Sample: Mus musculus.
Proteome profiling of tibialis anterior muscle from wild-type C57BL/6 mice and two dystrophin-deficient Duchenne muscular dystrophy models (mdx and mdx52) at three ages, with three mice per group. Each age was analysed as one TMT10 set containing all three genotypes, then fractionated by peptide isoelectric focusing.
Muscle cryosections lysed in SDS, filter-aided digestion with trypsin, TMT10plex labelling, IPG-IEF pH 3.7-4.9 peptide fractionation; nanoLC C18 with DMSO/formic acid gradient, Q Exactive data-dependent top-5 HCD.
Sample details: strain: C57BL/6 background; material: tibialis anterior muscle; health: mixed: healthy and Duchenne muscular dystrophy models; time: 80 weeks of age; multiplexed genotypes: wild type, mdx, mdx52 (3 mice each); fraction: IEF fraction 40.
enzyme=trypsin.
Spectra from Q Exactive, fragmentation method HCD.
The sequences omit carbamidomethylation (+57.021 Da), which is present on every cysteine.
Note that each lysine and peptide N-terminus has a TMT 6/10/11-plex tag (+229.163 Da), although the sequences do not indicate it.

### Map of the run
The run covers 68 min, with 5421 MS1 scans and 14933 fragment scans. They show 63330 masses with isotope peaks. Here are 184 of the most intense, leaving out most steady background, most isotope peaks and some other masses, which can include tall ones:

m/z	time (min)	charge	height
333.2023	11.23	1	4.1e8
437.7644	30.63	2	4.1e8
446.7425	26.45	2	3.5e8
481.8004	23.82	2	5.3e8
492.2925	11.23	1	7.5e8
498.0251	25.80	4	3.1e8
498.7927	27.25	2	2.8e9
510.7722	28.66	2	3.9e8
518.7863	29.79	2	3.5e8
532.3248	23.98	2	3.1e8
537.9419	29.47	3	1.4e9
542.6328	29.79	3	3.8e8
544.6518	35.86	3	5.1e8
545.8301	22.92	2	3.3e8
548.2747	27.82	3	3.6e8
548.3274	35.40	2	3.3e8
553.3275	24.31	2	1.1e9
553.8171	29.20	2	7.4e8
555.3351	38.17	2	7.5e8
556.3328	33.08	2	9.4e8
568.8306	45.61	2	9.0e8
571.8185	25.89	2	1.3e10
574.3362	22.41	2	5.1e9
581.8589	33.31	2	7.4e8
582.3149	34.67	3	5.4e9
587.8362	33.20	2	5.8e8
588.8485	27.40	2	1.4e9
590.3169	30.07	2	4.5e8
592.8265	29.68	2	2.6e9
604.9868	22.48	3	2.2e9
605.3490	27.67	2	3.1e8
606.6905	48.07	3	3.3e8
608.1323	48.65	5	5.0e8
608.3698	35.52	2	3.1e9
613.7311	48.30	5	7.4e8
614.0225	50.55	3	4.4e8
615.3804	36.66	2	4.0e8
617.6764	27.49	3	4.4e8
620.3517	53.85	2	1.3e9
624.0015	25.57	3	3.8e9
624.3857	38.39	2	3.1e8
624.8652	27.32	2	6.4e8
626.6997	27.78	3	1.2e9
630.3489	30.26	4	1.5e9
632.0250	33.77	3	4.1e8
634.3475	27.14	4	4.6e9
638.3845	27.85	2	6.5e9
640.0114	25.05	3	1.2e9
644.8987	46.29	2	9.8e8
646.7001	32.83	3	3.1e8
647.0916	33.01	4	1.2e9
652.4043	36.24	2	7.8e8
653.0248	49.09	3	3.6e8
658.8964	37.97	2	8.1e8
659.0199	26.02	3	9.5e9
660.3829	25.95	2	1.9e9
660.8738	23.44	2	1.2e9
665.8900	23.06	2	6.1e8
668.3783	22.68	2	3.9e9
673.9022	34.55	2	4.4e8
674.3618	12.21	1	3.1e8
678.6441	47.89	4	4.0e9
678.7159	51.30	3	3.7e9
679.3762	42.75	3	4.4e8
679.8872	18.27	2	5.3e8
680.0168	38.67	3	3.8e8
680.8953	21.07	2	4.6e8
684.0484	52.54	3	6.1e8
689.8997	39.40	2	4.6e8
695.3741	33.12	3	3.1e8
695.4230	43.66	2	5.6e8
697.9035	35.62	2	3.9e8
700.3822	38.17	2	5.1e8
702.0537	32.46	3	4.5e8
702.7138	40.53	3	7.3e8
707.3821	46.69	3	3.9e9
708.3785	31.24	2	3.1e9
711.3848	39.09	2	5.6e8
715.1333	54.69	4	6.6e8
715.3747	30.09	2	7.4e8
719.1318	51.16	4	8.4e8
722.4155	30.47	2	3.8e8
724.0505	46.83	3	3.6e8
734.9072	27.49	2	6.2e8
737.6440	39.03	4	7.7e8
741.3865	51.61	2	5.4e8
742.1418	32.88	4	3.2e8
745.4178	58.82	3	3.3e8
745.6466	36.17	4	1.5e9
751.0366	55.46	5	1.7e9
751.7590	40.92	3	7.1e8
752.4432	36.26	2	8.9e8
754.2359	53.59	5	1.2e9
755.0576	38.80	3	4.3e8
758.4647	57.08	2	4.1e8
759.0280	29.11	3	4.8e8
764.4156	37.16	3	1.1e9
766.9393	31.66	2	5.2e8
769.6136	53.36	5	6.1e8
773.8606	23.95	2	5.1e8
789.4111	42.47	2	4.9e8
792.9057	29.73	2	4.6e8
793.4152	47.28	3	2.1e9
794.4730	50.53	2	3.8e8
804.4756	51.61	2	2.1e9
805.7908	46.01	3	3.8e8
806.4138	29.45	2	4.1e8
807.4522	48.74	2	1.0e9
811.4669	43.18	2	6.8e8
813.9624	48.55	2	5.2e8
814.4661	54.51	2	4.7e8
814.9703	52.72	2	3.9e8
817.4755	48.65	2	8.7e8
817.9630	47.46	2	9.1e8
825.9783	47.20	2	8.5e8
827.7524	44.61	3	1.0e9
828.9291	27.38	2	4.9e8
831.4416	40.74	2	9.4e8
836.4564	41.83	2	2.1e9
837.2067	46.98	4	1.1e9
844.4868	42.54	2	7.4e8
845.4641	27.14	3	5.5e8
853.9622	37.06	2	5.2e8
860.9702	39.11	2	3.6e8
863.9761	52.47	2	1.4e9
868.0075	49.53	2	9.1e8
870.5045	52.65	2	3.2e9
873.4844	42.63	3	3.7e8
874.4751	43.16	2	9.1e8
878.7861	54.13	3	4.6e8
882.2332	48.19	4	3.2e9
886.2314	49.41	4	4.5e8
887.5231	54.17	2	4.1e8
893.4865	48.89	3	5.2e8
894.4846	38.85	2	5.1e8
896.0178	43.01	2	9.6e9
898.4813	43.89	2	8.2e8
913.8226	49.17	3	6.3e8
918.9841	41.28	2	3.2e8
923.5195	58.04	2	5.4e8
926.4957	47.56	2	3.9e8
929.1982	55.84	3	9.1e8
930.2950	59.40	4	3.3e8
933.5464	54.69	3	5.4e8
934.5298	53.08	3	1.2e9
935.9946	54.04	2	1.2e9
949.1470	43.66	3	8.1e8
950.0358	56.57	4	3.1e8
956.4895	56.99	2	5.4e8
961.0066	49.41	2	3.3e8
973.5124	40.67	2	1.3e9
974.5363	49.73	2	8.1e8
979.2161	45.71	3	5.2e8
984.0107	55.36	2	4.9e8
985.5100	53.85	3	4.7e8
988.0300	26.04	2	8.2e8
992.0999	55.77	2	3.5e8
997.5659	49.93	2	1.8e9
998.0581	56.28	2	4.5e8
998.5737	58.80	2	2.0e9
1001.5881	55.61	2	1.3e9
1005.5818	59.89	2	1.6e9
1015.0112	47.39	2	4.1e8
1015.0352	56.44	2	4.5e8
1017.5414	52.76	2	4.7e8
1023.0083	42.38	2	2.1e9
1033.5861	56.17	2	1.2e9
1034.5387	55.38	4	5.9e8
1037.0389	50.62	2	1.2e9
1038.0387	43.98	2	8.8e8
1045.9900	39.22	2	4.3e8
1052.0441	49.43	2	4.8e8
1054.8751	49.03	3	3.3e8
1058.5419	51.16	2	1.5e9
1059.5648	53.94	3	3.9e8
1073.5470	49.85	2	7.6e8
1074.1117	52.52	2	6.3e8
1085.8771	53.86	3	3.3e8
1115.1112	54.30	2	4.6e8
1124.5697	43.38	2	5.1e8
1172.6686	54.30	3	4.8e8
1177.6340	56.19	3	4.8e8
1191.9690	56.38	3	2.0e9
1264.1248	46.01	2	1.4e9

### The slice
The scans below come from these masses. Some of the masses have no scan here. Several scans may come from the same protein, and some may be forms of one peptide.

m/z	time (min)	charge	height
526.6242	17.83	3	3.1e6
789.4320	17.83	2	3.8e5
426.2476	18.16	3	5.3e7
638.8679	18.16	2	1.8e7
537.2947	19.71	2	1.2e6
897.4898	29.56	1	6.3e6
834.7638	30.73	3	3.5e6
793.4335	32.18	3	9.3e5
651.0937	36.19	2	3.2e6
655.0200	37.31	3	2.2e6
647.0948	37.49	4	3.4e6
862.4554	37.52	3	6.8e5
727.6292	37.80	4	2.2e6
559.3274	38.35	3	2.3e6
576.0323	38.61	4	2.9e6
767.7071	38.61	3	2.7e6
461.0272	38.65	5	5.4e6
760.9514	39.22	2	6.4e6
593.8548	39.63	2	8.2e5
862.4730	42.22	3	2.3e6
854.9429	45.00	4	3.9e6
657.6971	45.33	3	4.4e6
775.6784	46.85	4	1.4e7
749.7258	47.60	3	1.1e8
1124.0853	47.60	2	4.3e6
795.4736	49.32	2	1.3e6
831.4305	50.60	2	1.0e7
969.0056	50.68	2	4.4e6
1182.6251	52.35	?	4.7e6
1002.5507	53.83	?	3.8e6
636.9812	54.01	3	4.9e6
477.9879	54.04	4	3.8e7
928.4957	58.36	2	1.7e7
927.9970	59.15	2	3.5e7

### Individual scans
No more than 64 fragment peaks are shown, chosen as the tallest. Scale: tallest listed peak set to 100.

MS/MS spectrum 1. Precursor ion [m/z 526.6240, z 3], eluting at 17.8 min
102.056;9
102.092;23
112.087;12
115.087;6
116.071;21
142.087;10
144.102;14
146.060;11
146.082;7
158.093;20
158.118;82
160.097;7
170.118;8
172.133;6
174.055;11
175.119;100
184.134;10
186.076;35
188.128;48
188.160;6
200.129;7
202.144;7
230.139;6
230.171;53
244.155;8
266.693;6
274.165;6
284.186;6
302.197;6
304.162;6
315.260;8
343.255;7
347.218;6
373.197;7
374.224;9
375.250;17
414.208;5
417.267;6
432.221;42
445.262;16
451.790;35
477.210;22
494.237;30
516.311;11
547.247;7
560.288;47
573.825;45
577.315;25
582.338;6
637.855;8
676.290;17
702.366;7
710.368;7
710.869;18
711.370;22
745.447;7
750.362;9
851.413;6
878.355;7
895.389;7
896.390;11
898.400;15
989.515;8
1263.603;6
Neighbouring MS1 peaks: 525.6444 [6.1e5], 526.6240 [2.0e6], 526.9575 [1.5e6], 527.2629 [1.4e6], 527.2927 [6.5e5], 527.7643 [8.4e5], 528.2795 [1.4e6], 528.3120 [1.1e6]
Rank 1: LKSDEDQER (confident, 99%)
Protein: Peptidyl-prolyl cis-trans isomerase FKBP10 (Fkbp10, Q61576)
Labelled peaks:
- y1+, 175.12
- whole tag, 230.17
- b6++, 573.83
- y3+, 432.22
- b4++, 451.79
- y1-NH3+, 158.09
- y5+, 676.29
- Imm-R-NH3, 112.09
- b5++, 516.31
- Imm-E, 102.06
- a1+, 315.26
- b7++, 637.86
- y7+, 878.36
- y4+, 547.25
- b1+, 343.26
- y2+, 304.16
- y3-H2O+, 414.21

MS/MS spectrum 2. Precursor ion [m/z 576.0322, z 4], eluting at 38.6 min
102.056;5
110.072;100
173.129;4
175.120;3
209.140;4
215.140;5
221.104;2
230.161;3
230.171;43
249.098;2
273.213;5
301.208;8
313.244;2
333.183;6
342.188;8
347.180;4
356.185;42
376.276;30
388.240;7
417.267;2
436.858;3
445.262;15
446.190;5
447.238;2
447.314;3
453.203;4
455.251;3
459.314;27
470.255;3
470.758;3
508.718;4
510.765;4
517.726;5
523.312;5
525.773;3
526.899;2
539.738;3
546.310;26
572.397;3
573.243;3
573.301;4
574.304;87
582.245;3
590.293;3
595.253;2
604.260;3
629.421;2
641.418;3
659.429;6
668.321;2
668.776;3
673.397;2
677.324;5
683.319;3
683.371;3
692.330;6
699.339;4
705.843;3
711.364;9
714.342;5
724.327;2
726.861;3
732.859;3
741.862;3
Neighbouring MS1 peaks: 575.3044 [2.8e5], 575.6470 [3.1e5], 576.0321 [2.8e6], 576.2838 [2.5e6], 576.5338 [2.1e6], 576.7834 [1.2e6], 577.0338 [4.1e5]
Rank 1: ASGEHVTEEEIESLM[+15.9949]K and a calcium ion in place of two protons (+37.947 Da), position not fixed by the fragments (probable, 90%)
Protein: Troponin C, skeletal muscle (Tnnc2, P20801)
Labelled peaks:
- Imm-H, 110.07
- b4+, 574.30
- whole tag, 230.17
- b5++, 356.19
- y1+, 376.28
- y2-CH4SO+, 459.31
- a4+, 546.31
- b3+, 445.26
- b5+, 711.36
- b1+, 301.21
- b2+, 388.24
- y4-CH4SO+, 659.43
- Imm-E, 102.06
- a1+, 273.21
- y2+, 523.31
- b5-H2O++, 347.18
- b9++, 604.26
- y3-CH4SO+, 572.40
- b10++, 668.78
- a5+, 683.37
- b8++, 539.74
- b9-H2O++, 595.25
- b7-H2O++, 447.24
- a3+, 417.27

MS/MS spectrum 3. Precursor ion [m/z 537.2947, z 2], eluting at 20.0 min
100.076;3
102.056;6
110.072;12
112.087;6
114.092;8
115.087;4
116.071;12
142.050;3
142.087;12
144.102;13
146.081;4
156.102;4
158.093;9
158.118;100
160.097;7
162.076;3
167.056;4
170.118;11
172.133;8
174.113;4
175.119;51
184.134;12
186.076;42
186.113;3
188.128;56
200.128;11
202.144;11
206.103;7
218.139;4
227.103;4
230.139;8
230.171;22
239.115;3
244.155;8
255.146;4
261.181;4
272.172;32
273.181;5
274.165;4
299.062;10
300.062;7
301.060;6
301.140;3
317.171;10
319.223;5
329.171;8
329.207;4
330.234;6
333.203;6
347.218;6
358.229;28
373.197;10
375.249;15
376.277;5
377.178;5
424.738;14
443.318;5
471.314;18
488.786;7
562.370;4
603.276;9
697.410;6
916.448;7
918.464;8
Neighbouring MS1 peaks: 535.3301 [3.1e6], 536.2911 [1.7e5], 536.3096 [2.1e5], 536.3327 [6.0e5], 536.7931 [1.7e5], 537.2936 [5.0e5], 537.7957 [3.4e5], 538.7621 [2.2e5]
Rank 1: QLPESDR (likely, 80%)
Protein: Transmembrane protein 126A (Tmem126a, Q9D8Y1), if the peptide is right
Labelled peaks:
- y1+, 175.12
- b1+, 358.23
- whole tag, 230.17
- b2+, 471.31
- y1-NH3+, 158.09
- y5+, 603.28
- b4+, 697.41
- Imm-R-NH3, 112.09
- a1+, 330.23
- Imm-E, 102.06
- y3+, 377.18
- a2+, 443.32

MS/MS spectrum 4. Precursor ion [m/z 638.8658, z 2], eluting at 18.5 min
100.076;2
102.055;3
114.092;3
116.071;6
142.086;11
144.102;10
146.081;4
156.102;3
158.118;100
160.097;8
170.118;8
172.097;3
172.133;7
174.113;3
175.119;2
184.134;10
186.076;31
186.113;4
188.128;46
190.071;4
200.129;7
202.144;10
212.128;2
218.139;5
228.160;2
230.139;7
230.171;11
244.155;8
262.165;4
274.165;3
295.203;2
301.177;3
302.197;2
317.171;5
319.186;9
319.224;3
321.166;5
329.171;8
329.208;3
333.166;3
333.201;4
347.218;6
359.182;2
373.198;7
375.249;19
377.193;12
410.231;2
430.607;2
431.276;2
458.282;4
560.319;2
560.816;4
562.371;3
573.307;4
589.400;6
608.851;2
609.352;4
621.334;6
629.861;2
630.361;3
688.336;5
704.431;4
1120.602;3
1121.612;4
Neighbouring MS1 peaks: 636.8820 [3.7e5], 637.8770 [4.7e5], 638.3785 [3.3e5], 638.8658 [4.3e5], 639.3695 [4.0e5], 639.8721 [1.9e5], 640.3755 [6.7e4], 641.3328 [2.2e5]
Rank 1: IDDDKGR (probable, 90%)
Protein: Phosphorylase b kinase regulatory subunit beta (Phkb, Q7TSH2)
Labelled peaks:
- whole tag, 230.17
- y3+, 589.40
- b4+, 688.34
- b3+, 573.31
- b2+, 458.28
- y4+, 704.43
- p-H2O++ isotope, 630.36
- y1+, 175.12
- y5++, 410.23
- p-H2O++, 629.86

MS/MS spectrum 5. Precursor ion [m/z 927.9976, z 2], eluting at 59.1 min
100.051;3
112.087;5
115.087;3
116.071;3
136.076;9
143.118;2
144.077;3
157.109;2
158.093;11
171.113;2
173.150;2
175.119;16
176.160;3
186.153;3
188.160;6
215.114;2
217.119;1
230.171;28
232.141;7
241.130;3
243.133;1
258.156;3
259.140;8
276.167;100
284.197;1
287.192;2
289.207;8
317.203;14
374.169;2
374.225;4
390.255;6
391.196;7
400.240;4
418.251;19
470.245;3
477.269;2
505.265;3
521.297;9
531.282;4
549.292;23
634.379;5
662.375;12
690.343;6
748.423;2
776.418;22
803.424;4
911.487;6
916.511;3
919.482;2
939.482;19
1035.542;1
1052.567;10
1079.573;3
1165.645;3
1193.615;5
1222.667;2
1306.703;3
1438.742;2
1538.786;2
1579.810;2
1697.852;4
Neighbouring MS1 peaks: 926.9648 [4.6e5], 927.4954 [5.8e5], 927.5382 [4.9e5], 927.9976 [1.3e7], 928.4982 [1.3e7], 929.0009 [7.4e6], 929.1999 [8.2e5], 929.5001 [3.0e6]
Rank 1: STMINYLLGLEDTR (confident, 99%)
Protein: Sarcalumenin (Srl, Q7TQ48)
Labelled peaks:
- y2+, 276.17
- whole tag, 230.17
- b3+, 549.29
- b5+, 776.42
- b6+, 939.48
- b2+, 418.25
- y1+, 175.12
- b1+, 317.20
- b4+, 662.38
- y1-NH3+, 158.09
- b7+, 1052.57
- a3+, 521.30
- Imm-Y, 136.08
- y2-NH3+, 259.14
- a1+, 289.21
- y3+, 391.20
- a2+, 390.26
- y6+, 690.34
- a6+, 911.49
- y10+, 1193.62
- a4+, 634.38
- Imm-R-NH3, 112.09
- b2-H2O+, 400.24
- y7+, 803.42
- b3-H2O+, 531.28
- y8+, 916.51
- y11+, 1306.70
- y9+, 1079.57
- b8+, 1165.65
- y2-H2O+, 258.16
- a5+, 748.42
- int(LG-CO), 143.12
- y3-NH3+, 374.17
- int(LG), 171.11
- y1-H2O+, 157.11
- b9+, 1222.67
- y13+, 1538.79
- p-NH3++, 919.48
- int(LLG), 284.20
- int(LE), 243.13
- b7-NH3+, 1035.54

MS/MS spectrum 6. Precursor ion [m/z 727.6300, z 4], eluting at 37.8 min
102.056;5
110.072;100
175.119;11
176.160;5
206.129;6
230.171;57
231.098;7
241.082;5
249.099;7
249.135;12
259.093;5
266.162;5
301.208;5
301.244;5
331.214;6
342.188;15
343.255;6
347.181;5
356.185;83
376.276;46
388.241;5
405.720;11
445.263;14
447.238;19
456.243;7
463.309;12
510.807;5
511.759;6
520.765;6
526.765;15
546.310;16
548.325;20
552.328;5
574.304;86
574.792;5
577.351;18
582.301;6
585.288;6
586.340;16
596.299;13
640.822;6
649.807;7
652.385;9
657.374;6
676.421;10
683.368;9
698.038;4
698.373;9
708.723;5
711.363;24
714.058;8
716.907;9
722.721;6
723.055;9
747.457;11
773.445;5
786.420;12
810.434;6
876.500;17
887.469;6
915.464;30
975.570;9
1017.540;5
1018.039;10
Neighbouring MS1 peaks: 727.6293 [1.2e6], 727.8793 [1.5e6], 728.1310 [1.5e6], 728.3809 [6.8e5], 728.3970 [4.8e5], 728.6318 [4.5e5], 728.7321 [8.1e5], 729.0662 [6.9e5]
Compared with scan 2, this peptide measures about 606.39 Da heavier. Recurring here: scan 2's b1+, b2+, b3+, b4+, b5+, b5++ and y1+.
Rank 1: ASGEHVTEEEIESLM[+15.9949]KDGDK (confident, 99%)
Protein: Troponin C, skeletal muscle (Tnnc2, P20801)
Labelled peaks:
- Imm-H, 110.07
- b4+, 574.30
- b5++, 356.19
- whole tag, 230.17
- y1+, 376.28
- b5+, 711.36
- y3+, 548.33
- b7-H2O++, 447.24
- a4+, 546.31
- b3+, 445.26
- b6++, 405.72
- a5+, 683.37
- int(TE), 231.10
- b7++, 456.24
- b10++, 649.81
- b9++, 585.29
- b8-H2O++, 511.76
- b6+, 810.43
- b8++, 520.77
- int(EE), 259.09
- b2+, 388.24
- Imm-E, 102.06
- b1+, 301.21
- b5-H2O++, 347.18
- int(EE-H2O), 241.08
- y5++, 510.81

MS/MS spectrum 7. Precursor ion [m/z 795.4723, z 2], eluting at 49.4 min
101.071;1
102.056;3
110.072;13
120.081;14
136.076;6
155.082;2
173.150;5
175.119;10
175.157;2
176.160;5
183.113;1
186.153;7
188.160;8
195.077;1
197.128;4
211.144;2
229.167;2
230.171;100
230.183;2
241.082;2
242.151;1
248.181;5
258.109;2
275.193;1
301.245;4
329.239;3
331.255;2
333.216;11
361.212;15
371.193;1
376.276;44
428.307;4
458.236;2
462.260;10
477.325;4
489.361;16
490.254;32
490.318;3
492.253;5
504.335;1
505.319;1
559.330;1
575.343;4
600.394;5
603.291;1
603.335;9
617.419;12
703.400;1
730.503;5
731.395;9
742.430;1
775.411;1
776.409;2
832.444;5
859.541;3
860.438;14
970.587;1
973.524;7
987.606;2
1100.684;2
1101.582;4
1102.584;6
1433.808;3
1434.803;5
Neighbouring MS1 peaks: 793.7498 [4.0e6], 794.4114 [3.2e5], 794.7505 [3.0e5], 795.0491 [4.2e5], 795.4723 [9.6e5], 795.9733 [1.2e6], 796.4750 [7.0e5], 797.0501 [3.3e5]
Rank 1: MELQEIQLK (possible, 50%) / MEIQEIQLK (possible, 50%)
Protein: Tropomyosin alpha-1 chain (Tpm1, P58771) (or a close relative)
Labelled peaks for the first candidate:
- whole tag, 230.17
- y1+, 376.28
- b2+, 490.25
- y2+, 489.36
- b1+, 361.21
- b5+, 860.44
- y3+, 617.42
- a1+, 333.22
- a2+, 462.26
- b4+, 731.40
- b3+, 603.34
- b6+, 973.52
- b7+ isotope, 1102.58
- y4+, 730.50
- a5+, 832.44
- y3-NH3+, 600.39
- a3+, 575.34
- b7+, 1101.58
- y5+, 859.54
- Imm-E, 102.06
- y6+, 987.61
- int(QE), 258.11
- y7+, 1100.68
- a4+, 703.40
- Imm-Q, 101.07
- int(ELQ), 371.19
- int(LQ), 242.15
- y6-NH3+, 970.59

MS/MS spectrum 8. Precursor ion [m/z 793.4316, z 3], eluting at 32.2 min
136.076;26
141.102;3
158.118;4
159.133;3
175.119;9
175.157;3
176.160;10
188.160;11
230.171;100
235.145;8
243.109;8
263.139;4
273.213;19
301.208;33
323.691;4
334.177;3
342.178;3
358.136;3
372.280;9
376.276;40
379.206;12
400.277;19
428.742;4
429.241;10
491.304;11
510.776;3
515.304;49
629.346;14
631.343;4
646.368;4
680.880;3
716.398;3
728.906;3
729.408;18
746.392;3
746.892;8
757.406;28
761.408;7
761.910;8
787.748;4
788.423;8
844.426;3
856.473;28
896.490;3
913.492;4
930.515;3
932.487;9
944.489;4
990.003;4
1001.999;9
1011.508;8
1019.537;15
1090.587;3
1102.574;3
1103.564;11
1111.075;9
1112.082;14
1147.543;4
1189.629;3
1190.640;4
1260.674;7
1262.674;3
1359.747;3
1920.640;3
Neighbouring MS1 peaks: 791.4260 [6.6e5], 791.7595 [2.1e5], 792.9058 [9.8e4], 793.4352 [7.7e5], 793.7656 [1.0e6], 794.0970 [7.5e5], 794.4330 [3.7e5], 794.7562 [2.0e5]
Rank 1: AVDNQVYVATASPARDDK (confident, 99%)
Protein: Omega-amidase NIT2 (Nit2, Q9JHW2)
Labelled peaks:
- whole tag, 230.17
- b3+, 515.30
- y1+, 376.28
- b1+, 301.21
- b5+, 757.41
- b6+, 856.47
- Imm-Y, 136.08
- a1+, 273.21
- b2+, 400.28
- a5+, 729.41
- b7+, 1019.54
- b4+, 629.35
- y2+, 491.30
- y15++, 932.49
- b17++, 1002.00
- a2+, 372.28
- y12++, 761.91
- int(VY-CO), 235.15
- int(NQ), 243.11
- y10+, 1260.67
- y6-NH3+, 913.49
- p-NH3+++, 787.75
- int(VY), 263.14
- b16++, 944.49
- y16++, 990.00
- int(YVA), 334.18
- y11+, 1359.75
- y6+, 930.52
- int(NQV), 342.18
- int(DNQ), 358.14
- b9+, 1189.63

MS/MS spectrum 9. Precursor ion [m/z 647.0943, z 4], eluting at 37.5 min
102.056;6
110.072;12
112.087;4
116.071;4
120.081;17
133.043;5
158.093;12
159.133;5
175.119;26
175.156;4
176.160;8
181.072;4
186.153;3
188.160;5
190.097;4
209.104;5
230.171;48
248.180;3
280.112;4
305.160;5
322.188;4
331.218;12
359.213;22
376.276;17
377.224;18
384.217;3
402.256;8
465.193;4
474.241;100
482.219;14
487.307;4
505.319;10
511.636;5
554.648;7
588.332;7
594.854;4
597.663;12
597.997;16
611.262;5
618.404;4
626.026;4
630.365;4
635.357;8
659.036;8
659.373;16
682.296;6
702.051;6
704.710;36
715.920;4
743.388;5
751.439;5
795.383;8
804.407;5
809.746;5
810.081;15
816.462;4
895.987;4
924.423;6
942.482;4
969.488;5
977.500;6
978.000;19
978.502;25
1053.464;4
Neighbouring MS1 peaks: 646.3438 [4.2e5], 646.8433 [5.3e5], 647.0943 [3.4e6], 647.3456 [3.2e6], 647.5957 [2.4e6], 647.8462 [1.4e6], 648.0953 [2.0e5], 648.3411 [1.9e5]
Rank 1: EDAKGKSEEELAECFR (confident, 99%)
Protein: Troponin C, skeletal muscle (Tnnc2, P20801)
Labelled peaks:
- b2+, 474.24
- whole tag, 230.17
- y14+++, 704.71
- y1+, 175.12
- b1+, 359.21
- Imm-F, 120.08
- b12+++ isotope, 659.37
- b10+++ isotope, 598.00
- y3+, 482.22
- b10+++, 597.66
- a1+, 331.22
- y1-NH3+, 158.09
- b11+++, 635.36
- b12+++, 659.04
- y6+, 795.38
- b9+++, 554.65
- y5+, 682.30
- Imm-E, 102.06
- b13+++, 702.05
- y7+, 924.42
- y2-NH3+, 305.16
- y4+, 611.26
- Imm-C(cam), 133.04
- b8+++, 511.64
- y8+, 1053.46
- y2+, 322.19
- Imm-R-NH3, 112.09
- y3-NH3+, 465.19
- b10++, 895.99

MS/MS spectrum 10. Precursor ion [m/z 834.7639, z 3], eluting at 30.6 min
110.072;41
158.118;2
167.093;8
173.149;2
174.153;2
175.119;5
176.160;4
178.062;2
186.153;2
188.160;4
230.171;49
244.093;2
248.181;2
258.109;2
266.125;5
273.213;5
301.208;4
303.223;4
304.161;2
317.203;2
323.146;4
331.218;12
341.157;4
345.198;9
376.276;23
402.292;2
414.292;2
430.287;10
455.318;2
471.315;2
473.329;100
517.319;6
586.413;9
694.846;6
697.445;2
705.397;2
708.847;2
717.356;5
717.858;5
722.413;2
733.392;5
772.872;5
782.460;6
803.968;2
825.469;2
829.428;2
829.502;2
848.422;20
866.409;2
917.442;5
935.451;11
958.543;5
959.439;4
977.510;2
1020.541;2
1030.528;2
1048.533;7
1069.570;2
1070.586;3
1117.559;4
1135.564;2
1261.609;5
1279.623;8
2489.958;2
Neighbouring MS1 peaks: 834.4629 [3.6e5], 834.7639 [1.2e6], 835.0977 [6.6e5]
Rank 1: TVSSEDSLSSGHQENELPK (confident, 99%)
Protein: Cardiac-enriched FHL2-interacting protein (CEFIP, D3Z1D3)
Labelled peaks:
- y2+, 473.33
- whole tag, 230.17
- Imm-H, 110.07
- y1+, 376.28
- b6+, 848.42
- b1+, 331.22
- b7+, 935.45
- b2+, 430.29
- y3+, 586.41
- b11+, 1279.62
- b8+, 1048.53
- b3+, 517.32
- b7-H2O+, 917.44
- b11-H2O+, 1261.61
- y6+, 958.54
- b13++, 772.87
- b5+, 733.39
- int(HQ), 266.13
- a1+, 303.22
- b9-H2O+, 1117.56
- int(GHQ), 323.15
- int(QE), 258.11
- y4-H2O+, 697.45
- a8+, 1020.54
- y7-NH3+, 1069.57
- y5+, 829.50
- b9+, 1135.56
- b8-H2O+, 1030.53
- b12++, 708.85
- y2-H2O+, 455.32
- a5+, 705.40
- a2+, 402.29
- int(EN), 244.09

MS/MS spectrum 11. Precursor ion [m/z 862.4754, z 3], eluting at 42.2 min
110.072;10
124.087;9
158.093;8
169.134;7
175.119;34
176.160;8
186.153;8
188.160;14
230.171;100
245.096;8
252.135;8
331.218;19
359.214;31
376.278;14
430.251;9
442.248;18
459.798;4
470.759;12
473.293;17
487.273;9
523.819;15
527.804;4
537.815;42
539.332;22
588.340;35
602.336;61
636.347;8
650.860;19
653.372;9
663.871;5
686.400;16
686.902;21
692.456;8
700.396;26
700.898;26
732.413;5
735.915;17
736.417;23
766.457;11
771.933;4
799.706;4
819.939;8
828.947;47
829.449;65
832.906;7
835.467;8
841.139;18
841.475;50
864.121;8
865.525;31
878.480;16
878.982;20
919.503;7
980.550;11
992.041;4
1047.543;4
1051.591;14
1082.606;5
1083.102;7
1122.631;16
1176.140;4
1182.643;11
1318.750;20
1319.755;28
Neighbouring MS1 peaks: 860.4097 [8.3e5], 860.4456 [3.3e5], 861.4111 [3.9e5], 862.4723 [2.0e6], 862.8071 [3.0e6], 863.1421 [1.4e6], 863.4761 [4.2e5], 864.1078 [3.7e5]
Rank 1: EAGTKEEPVAADVINPM[+15.9949]ALR (confident, 99%)
Protein: U4/U6.U5 tri-snRNP-associated protein 1 (Sart1, Q9Z315)
Labelled peaks:
- whole tag, 230.17
- b12++ isotope, 829.45
- b7++, 602.34
- p-CH4SO+++ isotope, 841.48
- b12++, 828.95
- b6++, 537.82
- y1+, 175.12
- b1+, 359.21
- y8-CH4SO+, 865.53
- y13-CH4SO+ isotope, 1319.76
- b9++ isotope, 700.90
- b9++, 700.40
- b10++ isotope, 736.42
- y5-CH4SO+, 539.33
- b13++ isotope, 878.98
- y13-CH4SO+, 1318.75
- a1+, 331.22
- b8++, 650.86
- p-CH4SO+++, 841.14
- b10++, 735.92
- b5++, 473.29
- y11-CH4SO+, 1122.63
- b13++, 878.48
- y10-CH4SO+, 1051.59
- y7-CH4SO+, 766.46
- y9-CH4SO+, 980.55
- b2+, 430.25
- b3+, 487.27
- y6-CH4SO+, 653.37
- b12-H2O++, 819.94
- y1-NH3+, 158.09
- b15++, 992.04

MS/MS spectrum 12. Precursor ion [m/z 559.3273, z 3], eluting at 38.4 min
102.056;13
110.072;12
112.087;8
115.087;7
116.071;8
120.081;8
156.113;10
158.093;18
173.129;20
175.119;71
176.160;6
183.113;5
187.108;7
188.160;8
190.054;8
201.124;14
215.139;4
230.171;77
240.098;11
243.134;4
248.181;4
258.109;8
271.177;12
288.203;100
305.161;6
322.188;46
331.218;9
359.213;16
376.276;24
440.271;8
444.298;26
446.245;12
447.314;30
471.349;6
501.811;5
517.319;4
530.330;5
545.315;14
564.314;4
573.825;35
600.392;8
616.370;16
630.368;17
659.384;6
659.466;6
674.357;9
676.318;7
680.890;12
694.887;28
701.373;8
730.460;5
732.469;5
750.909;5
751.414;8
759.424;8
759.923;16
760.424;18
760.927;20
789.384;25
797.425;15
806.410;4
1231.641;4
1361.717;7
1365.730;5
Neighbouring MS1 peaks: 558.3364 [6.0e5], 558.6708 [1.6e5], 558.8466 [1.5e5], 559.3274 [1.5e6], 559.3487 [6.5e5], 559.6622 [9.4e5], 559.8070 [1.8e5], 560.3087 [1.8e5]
Rank 1: ESVEDKLELR (confident, 99%)
Protein: THO complex subunit 7 homolog (Thoc7, Q7TMY4)
Labelled peaks:
- y2+, 288.20
- whole tag, 230.17
- y1+, 175.12
- b6++, 573.83
- b8++, 694.89
- y5++, 444.30
- b5+, 789.38
- y1-NH3+, 158.09
- b7++, 630.37
- b1+, 359.21
- b3+, 545.32
- Imm-E, 102.06
- b2+, 446.25
- y2-NH3+, 271.18
- b4+, 674.36
- a1+, 331.22
- int(KLE), 600.39
- Imm-R-NH3, 112.09
- int(SV), 187.11
- y9++, 659.38
- int(KL), 471.35
- y4+, 530.33
- y6++, 501.81
- int(LE-CO), 215.14
- a3+, 517.32
- int(LE), 243.13

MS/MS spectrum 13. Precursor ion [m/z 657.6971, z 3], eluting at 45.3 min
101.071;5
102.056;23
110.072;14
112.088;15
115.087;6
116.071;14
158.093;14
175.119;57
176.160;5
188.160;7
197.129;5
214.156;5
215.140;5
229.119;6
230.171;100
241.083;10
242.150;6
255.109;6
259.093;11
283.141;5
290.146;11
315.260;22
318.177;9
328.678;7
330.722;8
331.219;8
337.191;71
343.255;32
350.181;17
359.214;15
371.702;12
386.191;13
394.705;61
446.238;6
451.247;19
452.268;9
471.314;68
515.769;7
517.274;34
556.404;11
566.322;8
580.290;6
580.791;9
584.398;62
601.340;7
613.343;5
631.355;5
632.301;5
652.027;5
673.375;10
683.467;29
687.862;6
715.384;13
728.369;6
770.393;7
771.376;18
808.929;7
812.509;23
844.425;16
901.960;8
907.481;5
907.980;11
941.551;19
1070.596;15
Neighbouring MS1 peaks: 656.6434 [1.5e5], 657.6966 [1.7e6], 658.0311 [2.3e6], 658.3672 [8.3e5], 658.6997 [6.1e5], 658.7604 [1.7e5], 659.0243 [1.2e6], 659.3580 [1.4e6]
Rank 1: IQLVEEELDRAQE[+14.0157]R (probable, 90%)
Protein: Tropomyosin alpha-1 chain (Tpm1, P58771) (or a close relative)
Labelled peaks:
- whole tag, 230.17
- y5++, 337.19
- b2+, 471.31
- b3+, 584.40
- y6++, 394.71
- y1+, 175.12
- y4+, 517.27
- b1+, 343.26
- b4+, 683.47
- Imm-E, 102.06
- b5+, 812.51
- a1+, 315.26
- y7++, 451.25
- b6+, 941.55
- y6-NH3+, 771.38
- b7+, 1070.60
- Imm-R-NH3, 112.09
- y1-NH3+, 158.09
- y6-NH3++, 386.19
- int(EE), 259.09
- a3+, 556.40
- int(EE-H2O), 241.08
- y5+, 673.38
- y2+, 318.18
- y8++, 515.77
- y5-NH3++, 328.68
- y6-H2O+, 770.39
- y3+, 446.24
- int(QL), 242.15
- y9++, 580.29
- int(VE), 229.12
- Imm-Q, 101.07
- int(QL-CO), 214.16
- p-NH3+++, 652.03

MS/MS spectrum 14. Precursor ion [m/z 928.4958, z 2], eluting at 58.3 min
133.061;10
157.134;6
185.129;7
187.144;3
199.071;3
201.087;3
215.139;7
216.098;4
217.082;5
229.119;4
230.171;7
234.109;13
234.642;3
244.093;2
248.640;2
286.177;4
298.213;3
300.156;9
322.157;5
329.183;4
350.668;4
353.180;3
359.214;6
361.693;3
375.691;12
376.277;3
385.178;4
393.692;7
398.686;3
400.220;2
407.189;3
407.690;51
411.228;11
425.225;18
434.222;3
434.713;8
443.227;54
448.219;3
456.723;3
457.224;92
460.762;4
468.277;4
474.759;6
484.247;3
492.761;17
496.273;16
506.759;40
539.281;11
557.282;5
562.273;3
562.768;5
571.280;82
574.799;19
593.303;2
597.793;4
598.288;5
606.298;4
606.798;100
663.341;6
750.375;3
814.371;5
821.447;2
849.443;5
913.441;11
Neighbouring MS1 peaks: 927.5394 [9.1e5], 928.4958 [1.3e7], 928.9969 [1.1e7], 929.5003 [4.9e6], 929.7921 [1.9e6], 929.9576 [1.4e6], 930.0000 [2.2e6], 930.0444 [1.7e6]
Rank 1: EHM[+15.9949]GNVVEALIALTN (confident, 99%)
Protein: Huntingtin-interacting protein K (Hypk, Q9CR41)
Labelled peaks:
- b9++, 606.80
- b8++, 571.28
- b7++, 506.76
- b2+, 496.27
- y2+, 234.11
- b6+, 913.44
- y1+, 133.06
- int(VEA), 300.16
- whole tag, 230.17
- int(AL), 185.13
- int(LT), 215.14
- b10++, 663.34
- b1+, 359.21
- int(AL-CO), 157.13
- b9-NH3++, 598.29
- b5+, 814.37
- b8-NH3++, 562.77
- b6-CH4SO+, 849.44
- y2-NH3+, 217.08
- a2+, 468.28
- y3-H2O+, 329.18
- int(ALT), 286.18
- y2-H2O+, 216.10
- b9-H2O++, 597.79
- int(VE), 229.12
- int(LT-CO), 187.14
- int(EA), 201.09
- int(ALI), 298.21
- b8-H2O++, 562.27
- b5-CH4SO+, 750.38
- y4-H2O+, 400.22

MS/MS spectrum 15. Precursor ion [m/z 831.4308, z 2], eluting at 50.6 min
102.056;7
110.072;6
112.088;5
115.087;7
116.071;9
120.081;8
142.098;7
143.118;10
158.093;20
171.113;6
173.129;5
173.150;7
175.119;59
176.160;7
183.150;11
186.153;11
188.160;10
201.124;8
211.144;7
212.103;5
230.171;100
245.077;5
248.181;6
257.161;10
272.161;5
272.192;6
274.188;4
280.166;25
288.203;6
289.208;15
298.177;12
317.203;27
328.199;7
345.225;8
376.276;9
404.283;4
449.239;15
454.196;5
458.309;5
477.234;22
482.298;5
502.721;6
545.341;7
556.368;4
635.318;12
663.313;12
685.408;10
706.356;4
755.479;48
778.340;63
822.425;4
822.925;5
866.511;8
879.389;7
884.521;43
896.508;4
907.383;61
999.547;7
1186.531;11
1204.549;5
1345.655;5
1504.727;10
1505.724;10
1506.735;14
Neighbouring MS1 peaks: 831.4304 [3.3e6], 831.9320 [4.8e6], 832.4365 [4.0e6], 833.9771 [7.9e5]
Rank 1: SCWDEPLSIAVR (confident, 99%)
Protein: Acyl-coenzyme A thioesterase 2, mitochondrial (Acot2, Q9QYR9) (or a close relative)
Labelled peaks:
- whole tag, 230.17
- b4+, 778.34
- b5+, 907.38
- y1+, 175.12
- y7+, 755.48
- y8+, 884.52
- b1+, 317.20
- int(PLS-H2O), 280.17
- b2+, 477.23
- y1-NH3+, 158.09
- a1+, 289.21
- a2+, 449.24
- a3+, 635.32
- b3+, 663.31
- int(PLS), 298.18
- int(PL-CO), 183.15
- int(AV-CO), 143.12
- y2-NH3+, 257.16
- y8-H2O+, 866.51
- y3+, 345.23
- int(LS), 201.12
- int(PL), 211.14
- a5+, 879.39
- Imm-E, 102.06
- y5+, 545.34
- y9+, 999.55
- y3-NH3+, 328.20
- int(AV), 171.11
- int(SIA), 272.16
- int(PLSIA), 482.30
- y4+, 458.31
- Imm-R-NH3, 112.09
- y11+, 1345.66
- b8+, 1204.55
- int(DE), 245.08
- int(LS-CO), 173.13
- p-NH3++, 822.93
- y2+, 274.19
- p-H2O++, 822.43

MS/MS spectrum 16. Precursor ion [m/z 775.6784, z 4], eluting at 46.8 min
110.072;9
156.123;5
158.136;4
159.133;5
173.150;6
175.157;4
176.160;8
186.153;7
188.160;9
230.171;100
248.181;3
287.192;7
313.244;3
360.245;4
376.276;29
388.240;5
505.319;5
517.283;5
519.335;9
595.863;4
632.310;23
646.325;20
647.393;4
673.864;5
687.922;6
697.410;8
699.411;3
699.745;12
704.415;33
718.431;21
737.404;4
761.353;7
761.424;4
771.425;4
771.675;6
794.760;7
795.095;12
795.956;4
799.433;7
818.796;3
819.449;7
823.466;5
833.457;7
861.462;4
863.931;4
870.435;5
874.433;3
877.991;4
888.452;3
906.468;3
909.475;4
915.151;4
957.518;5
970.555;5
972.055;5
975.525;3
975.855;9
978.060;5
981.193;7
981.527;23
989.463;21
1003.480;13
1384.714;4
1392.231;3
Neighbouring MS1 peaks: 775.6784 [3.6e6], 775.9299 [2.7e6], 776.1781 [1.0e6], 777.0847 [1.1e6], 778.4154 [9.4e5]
Rank 1: none found

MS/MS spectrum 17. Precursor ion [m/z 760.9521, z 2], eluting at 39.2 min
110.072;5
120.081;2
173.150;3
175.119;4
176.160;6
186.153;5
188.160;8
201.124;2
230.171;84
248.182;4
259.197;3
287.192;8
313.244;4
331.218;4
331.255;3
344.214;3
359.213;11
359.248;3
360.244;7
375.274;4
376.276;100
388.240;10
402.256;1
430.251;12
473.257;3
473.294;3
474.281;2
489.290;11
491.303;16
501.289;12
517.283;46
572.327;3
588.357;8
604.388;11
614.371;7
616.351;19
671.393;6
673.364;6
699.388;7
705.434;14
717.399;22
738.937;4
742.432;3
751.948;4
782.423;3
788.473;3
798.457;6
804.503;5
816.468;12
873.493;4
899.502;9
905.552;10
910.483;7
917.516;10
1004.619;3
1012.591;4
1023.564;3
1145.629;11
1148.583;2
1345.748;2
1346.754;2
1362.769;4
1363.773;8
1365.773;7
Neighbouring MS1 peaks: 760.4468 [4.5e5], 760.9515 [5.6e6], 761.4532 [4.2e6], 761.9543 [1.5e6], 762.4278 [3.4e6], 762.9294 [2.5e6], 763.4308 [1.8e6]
Rank 1: GTEVTVTIDK (confident, 99%)
Protein: Myomesin-3 (Myom3, A2ABU4)
Labelled peaks:
- y1+, 376.28
- whole tag, 230.17
- b3+, 517.28
- b5+, 717.40
- b4+, 616.35
- y2+, 491.30
- y4+, 705.43
- b6+, 816.47
- b9+, 1145.63
- a3+, 489.29
- y3+, 604.39
- b2+, 388.24
- y6+, 905.55
- b7+, 917.52
- b7-H2O+, 899.50
- b1+, 287.19
- a4+, 588.36
- b5-H2O+, 699.39
- a2+, 360.24
- b6-H2O+, 798.46
- y5+, 804.50
- b8-H2O+, 1012.59
- p-H2O++, 751.95
- a6+, 788.47
- a1+, 259.20
- y7+, 1004.62
- y2-H2O+, 473.29
- y1-NH3+, 359.25
- int(VT), 201.12
- y2-NH3+, 474.28

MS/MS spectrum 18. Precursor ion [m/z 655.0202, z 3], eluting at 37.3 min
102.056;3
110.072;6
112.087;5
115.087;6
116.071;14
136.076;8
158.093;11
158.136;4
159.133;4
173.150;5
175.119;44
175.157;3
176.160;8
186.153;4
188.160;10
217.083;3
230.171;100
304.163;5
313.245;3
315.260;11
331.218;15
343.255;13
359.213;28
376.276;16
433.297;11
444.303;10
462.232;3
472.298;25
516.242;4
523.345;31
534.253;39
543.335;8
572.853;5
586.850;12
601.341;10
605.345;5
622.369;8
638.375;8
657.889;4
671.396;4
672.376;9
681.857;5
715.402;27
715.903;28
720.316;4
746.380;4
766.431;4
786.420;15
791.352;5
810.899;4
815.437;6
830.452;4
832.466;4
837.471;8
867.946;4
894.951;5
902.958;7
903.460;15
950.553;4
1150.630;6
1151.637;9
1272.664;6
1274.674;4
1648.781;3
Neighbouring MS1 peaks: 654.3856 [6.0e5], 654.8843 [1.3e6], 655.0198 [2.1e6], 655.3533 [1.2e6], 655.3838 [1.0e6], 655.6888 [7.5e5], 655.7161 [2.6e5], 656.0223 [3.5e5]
Rank 1: LEEAE[+14.0157]KAADE[+14.0157]SER (probable, 85%)
Protein: Tropomyosin alpha-1 chain (Tpm1, P58771) (or a close relative)
Labelled peaks:
- whole tag, 230.17
- y1+, 175.12
- y4+, 534.25
- b9++ isotope, 715.90
- b9++, 715.40
- b2+, 472.30
- b1+, 343.26
- b6++, 586.85
- y1-NH3+, 158.09
- a1+, 315.26
- a2+, 444.30
- b3+, 601.34
- b4+, 672.38
- b7++, 622.37
- b5+, 815.44
- y7+, 791.35
- Imm-R-NH3, 112.09
- y10++, 681.86
- y2+, 304.16
- y4-H2O+, 516.24
- b8++, 657.89
- y12++, 810.90
- y6+, 720.32
- b11++, 830.45
- y11++, 746.38
- Imm-E, 102.06

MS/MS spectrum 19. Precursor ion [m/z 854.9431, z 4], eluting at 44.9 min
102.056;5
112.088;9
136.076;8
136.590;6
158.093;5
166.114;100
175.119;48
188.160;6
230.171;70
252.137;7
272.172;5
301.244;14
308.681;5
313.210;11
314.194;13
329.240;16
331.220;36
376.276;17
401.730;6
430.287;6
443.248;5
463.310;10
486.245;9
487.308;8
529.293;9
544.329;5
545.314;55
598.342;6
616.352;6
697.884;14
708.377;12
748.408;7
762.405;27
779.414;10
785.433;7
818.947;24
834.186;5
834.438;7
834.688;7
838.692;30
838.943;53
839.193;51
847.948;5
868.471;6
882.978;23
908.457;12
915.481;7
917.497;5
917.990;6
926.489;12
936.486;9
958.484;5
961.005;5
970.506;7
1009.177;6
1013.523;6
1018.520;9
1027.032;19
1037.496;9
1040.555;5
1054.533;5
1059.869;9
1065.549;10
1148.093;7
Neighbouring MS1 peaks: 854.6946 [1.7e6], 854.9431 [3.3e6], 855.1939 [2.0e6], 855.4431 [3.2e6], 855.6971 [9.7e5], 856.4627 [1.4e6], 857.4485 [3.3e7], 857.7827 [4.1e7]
Rank 1: VTDYAEEKEIQSSNLETAM[+15.9949]SVIGDRR at M+1 (confident, 99%)
Protein: Huntingtin-interacting protein K (Hypk, Q9CR41)
Labelled peaks:
- y2++, 166.11
- whole tag, 230.17
- b3+, 545.31
- p-CH4SO++++ isotope, 838.94
- p-CH4SO++++ 2nd isotope, 839.19
- y1+, 175.12
- y2+, 331.22
- p-CH4SO++++, 838.69
- b9++, 762.41
- b10++, 818.95
- b11++, 882.98
- b14++, 1027.03
- b1+, 329.24
- b8++, 697.88
- a1+, 301.24
- y2-NH3+, 314.19
- b6+, 908.46
- b4+, 708.38
- b12++, 926.49
- y2-H2O+, 313.21
- b5+, 779.41
- b14-NH3++, 1018.52
- Imm-R-NH3, 112.09
- y4-NH3+, 486.25
- b7+, 1037.50
- Imm-Y, 136.08
- int(EK), 487.31
- b16++, 1148.09
- y7-NH3+, 785.43
- y4++, 252.14
- b2+, 430.29
- y5-H2O+, 598.34
- y5+, 616.35
- y7++, 401.73
- Imm-E, 102.06
- y1-NH3+, 158.09
- b13-H2O++, 961.01
- y5++, 308.68

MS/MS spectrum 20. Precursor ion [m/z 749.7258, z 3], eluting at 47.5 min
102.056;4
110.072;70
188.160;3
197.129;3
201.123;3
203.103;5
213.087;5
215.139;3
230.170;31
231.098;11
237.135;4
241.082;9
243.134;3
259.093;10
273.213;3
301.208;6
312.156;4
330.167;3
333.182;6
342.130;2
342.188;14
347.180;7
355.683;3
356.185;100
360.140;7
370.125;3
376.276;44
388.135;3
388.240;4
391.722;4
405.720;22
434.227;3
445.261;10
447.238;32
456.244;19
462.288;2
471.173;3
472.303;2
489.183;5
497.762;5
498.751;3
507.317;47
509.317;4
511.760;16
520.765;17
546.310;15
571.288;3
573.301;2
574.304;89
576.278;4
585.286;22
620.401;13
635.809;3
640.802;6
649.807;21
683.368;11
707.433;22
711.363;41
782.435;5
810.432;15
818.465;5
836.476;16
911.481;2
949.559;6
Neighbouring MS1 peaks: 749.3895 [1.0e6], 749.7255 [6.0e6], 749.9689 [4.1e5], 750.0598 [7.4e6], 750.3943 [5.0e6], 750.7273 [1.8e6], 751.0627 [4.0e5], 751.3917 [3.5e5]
Relative to scan 2, this peptide measures about 53.94 Da lighter. The peaks in common include scan 2's b1+, b2+, b3+, b4+, b5+, b5++ and y1+.
Rank 1: ASGEHVTEEEIESLMK (confident, 99%)
Protein: Troponin C, skeletal muscle (Tnnc2, P20801)
Labelled peaks:
- b5++, 356.19
- b4+, 574.30
- Imm-H, 110.07
- y2+, 507.32
- y1+, 376.28
- b5+, 711.36
- b7-H2O++, 447.24
- whole tag, 230.17
- b6++, 405.72
- y4+, 707.43
- b9++, 585.29
- b10++, 649.81
- b7++, 456.24
- b8++, 520.77
- b8-H2O++, 511.76
- y5+, 836.48
- b6+, 810.43
- a4+, 546.31
- y3+, 620.40
- a5+, 683.37
- int(TE), 231.10
- b3+, 445.26
- int(EE), 259.09
- int(EE-H2O), 241.08
- int(TEE), 360.14
- b5-H2O++, 347.18
- y6+, 949.56
- b1+, 301.21
- b10-H2O++, 640.80
- int(TE-CO), 203.10
- y5-H2O+, 818.47
- int(TEEE), 489.18
- a6+, 782.44
- int(TE-H2O), 213.09
- b2+, 388.24
- b9-H2O++, 576.28
- int(HV), 237.14
- int(VTE-H2O), 312.16
- Imm-E, 102.06
- int(VTE), 330.17
- int(VT), 201.12
- int(EEE-H2O), 370.13
- int(EEE), 388.14
- int(EI-CO), 215.14
- int(EI), 243.13
- a1+, 273.21
- int(TEE-H2O), 342.13
- b7+, 911.48

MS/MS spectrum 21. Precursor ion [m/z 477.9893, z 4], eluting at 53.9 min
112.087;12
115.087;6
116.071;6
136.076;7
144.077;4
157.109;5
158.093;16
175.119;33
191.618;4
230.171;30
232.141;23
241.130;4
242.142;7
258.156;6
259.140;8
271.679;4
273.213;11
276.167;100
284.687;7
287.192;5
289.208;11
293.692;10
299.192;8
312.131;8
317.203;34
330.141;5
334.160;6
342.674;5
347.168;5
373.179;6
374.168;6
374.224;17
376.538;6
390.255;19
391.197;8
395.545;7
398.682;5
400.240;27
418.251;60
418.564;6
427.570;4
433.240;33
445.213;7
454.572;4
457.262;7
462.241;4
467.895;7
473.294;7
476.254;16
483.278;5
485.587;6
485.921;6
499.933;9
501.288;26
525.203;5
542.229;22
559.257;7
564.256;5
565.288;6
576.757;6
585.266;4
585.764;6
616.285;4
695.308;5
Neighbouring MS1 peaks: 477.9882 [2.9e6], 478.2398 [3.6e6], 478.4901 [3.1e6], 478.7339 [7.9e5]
Relative to scan 5, this peptide measures about 53.95 Da heavier. Shared peaks include that scan's b1+, b2+, y1+, y2+ and y3+.
Rank 1: STM[+15.9949]INYLLGLEDTR + a potassium ion in place of a proton (+37.956 Da) (site open) (probable, 90%)
Protein: Sarcalumenin (Srl, Q7TQ48)
Labelled peaks:
- y2+, 276.17
- b2+, 418.25
- b1+, 317.20
- y1+, 175.12
- whole tag, 230.17
- b2-H2O+, 400.24
- b3-CH4SO+, 501.29
- a2+, 390.26
- y1-NH3+, 158.09
- Imm-R-NH3, 112.09
- a1+, 289.21
- y3+, 391.20
- y2-NH3+, 259.14
- Imm-Y, 136.08
- y3-NH3+, 374.17
- b3+, 565.29
- y3-H2O+, 373.18
- y2-H2O+, 258.16
- y1-H2O+, 157.11
- y10++, 616.29

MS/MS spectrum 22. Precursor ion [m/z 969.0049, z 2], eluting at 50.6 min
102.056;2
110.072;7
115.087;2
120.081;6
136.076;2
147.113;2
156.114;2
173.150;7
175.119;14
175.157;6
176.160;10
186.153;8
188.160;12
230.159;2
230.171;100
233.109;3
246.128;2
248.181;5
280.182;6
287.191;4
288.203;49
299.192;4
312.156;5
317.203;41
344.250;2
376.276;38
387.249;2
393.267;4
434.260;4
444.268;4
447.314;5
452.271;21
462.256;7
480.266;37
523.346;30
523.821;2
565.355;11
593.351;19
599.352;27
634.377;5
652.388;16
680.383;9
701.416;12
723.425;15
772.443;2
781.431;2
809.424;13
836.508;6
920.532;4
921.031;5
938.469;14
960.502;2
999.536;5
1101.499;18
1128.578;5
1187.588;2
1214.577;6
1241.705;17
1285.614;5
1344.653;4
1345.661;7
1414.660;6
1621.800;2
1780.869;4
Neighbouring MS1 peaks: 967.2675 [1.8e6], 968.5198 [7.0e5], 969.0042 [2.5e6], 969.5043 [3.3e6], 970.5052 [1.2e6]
Rank 1: SYLSEEM[+31.9898]IAEFK (probable, 90%)
Protein: Troponin C, skeletal muscle (Tnnc2, P20801)
Labelled peaks:
- whole tag, 230.17
- b1+, 317.20
- y1+, 376.28
- b2+, 480.27
- y2+, 523.35
- a2+, 452.27
- b3+, 593.35
- b7+, 1101.50
- y3+, 652.39
- y4+, 723.43
- b6+, 938.47
- b5+, 809.42
- a3+, 565.36
- b4+, 680.38
- b2-H2O+, 462.26
- y9+ isotope, 1345.66
- b8+, 1214.58
- Imm-F, 120.08
- y5+, 836.51
- b10+, 1414.66
- b9+, 1285.61
- y6+, 999.54
- y3-H2O+, 634.38
- y7+, 1128.58
- y9+, 1344.65
- Imm-Y, 136.08
- Imm-E, 102.06
- a5+, 781.43

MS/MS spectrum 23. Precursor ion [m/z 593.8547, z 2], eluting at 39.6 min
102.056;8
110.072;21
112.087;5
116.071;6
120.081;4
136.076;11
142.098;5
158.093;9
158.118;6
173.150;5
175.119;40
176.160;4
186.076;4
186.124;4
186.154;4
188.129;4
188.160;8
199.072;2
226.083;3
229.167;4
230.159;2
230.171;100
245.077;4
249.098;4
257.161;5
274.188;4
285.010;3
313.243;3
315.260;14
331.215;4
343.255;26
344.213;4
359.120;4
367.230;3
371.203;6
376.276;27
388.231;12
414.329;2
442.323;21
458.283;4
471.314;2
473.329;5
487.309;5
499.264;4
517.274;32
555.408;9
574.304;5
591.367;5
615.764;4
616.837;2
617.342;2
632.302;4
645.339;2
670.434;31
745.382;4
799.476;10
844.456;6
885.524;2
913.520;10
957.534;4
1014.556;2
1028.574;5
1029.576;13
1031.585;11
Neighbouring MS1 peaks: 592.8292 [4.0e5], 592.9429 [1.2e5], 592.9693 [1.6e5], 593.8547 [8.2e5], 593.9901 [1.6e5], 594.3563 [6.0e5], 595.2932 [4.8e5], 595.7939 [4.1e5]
Rank 1: LVLDENVR (confident, 99%)
Protein: Phosphatidylglycerophosphatase and protein-tyrosine phosphatase 1 (Ptpmt1, Q66GT5)
Labelled peaks:
- whole tag, 230.17
- y1+, 175.12
- y4+, 517.27
- b4+, 670.43
- b1+, 343.26
- b2+, 442.32
- a1+, 315.26
- y3+, 388.23
- b6+, 913.52
- b5+, 799.48
- y1-NH3+, 158.09
- b3+, 555.41
- Imm-E, 102.06
- y3-NH3+, 371.20
- y7+, 844.46
- y2-NH3+, 257.16
- Imm-R-NH3, 112.09
- int(DE), 245.08
- y6+, 745.38
- int(DEN), 359.12
- y5+, 632.30
- y4-H2O+, 499.26
- y2+, 274.19
- a2+, 414.33
- a6+, 885.52

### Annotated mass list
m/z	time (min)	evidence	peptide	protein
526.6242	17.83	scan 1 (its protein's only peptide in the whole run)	LKSDEDQER	Fkbp10 (rests on one peptide)
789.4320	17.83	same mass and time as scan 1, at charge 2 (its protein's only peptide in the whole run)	LKSDEDQER	Fkbp10 (rests on one peptide)
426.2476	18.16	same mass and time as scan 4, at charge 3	IDDDKGR	Phkb
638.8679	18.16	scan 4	IDDDKGR	Phkb
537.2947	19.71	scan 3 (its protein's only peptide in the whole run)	QLPESDR (uncertain)	Tmem126a, if the peptide is right (rests on one peptide)
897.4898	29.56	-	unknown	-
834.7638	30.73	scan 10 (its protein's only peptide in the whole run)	TVSSEDSLSSGHQENELPK	CEFIP (rests on one peptide)
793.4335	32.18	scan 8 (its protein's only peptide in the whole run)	AVDNQVYVATASPARDDK	Nit2 (rests on one peptide)
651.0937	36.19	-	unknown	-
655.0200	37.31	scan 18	LEEAE[+14.0157]KAADE[+14.0157]SER	Tpm1 (or a close relative)
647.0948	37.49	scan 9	EDAKGKSEEELAECFR	Tnnc2
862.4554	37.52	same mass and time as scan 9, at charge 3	EDAKGKSEEELAECFR	Tnnc2
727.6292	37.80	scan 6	ASGEHVTEEEIESLM[+15.9949]KDGDK	Tnnc2
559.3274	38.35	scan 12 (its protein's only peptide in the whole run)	ESVEDKLELR	Thoc7 (rests on one peptide)
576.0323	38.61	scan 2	ASGEHVTEEEIESLM[+15.9949]K + a calcium ion in place of two protons (+37.947 Da) (site open)	Tnnc2
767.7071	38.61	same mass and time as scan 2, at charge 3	ASGEHVTEEEIESLM[+15.9949]K with a calcium ion in place of two protons (+37.947 Da); the site is not settled	Tnnc2
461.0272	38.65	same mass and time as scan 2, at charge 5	ASGEHVTEEEIESLM[+15.9949]K with a calcium ion in place of two protons (+37.947 Da); the site is not settled	Tnnc2
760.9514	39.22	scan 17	GTEVTVTIDK	Myom3
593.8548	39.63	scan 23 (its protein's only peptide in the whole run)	LVLDENVR	Ptpmt1 (rests on one peptide)
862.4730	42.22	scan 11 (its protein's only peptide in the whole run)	EAGTKEEPVAADVINPM[+15.9949]ALR	Sart1 (rests on one peptide)
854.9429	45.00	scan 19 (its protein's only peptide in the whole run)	VTDYAEEKEIQSSNLETAM[+15.9949]SVIGDRR at M+1	Hypk (rests on one peptide)
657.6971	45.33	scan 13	IQLVEEELDRAQE[+14.0157]R	Tpm1 (or a close relative)
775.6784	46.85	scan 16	unknown	-
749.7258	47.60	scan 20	ASGEHVTEEEIESLMK	Tnnc2
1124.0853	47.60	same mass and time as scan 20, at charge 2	ASGEHVTEEEIESLMK	Tnnc2
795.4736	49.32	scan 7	MELQEIQLK (I or L uncertain)	Tpm1 (or a close relative)
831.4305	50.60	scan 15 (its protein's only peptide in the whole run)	SCWDEPLSIAVR	Acot2 (or a close relative) (rests on one peptide)
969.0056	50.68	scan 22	SYLSEEM[+31.9898]IAEFK	Tnnc2
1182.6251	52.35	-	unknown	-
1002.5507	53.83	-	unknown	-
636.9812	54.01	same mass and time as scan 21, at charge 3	STM[+15.9949]INYLLGLEDTR and a potassium ion in place of a proton (+37.956 Da), position not fixed by the fragments	Srl
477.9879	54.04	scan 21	STM[+15.9949]INYLLGLEDTR with a potassium ion in place of a proton (+37.956 Da) (unlocalised)	Srl
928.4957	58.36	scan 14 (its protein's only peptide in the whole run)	EHM[+15.9949]GNVVEALIALTN	Hypk (rests on one peptide)
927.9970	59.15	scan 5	STMINYLLGLEDTR	Srl

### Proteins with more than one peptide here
- Scans 2, 6, 9, 20 and 22: 4 peptides of Troponin C, skeletal muscle (Tnnc2, P20801). These scans cover residues 10-21, 86-101 and 122-141 of its 160 residues.
- Scans 7, 13 and 18: 3 peptides of Tropomyosin alpha-1 chain (Tpm1, P58771). These scans cover residues 92-105, 113-125 and 141-149 of its 284 residues. Each could also come from a close relative.
- Scans 14 and 19: 2 peptides of Huntingtin-interacting protein K (Hypk, Q9CR41). These scans cover residues 38-63 and 107-121 of its 121 residues.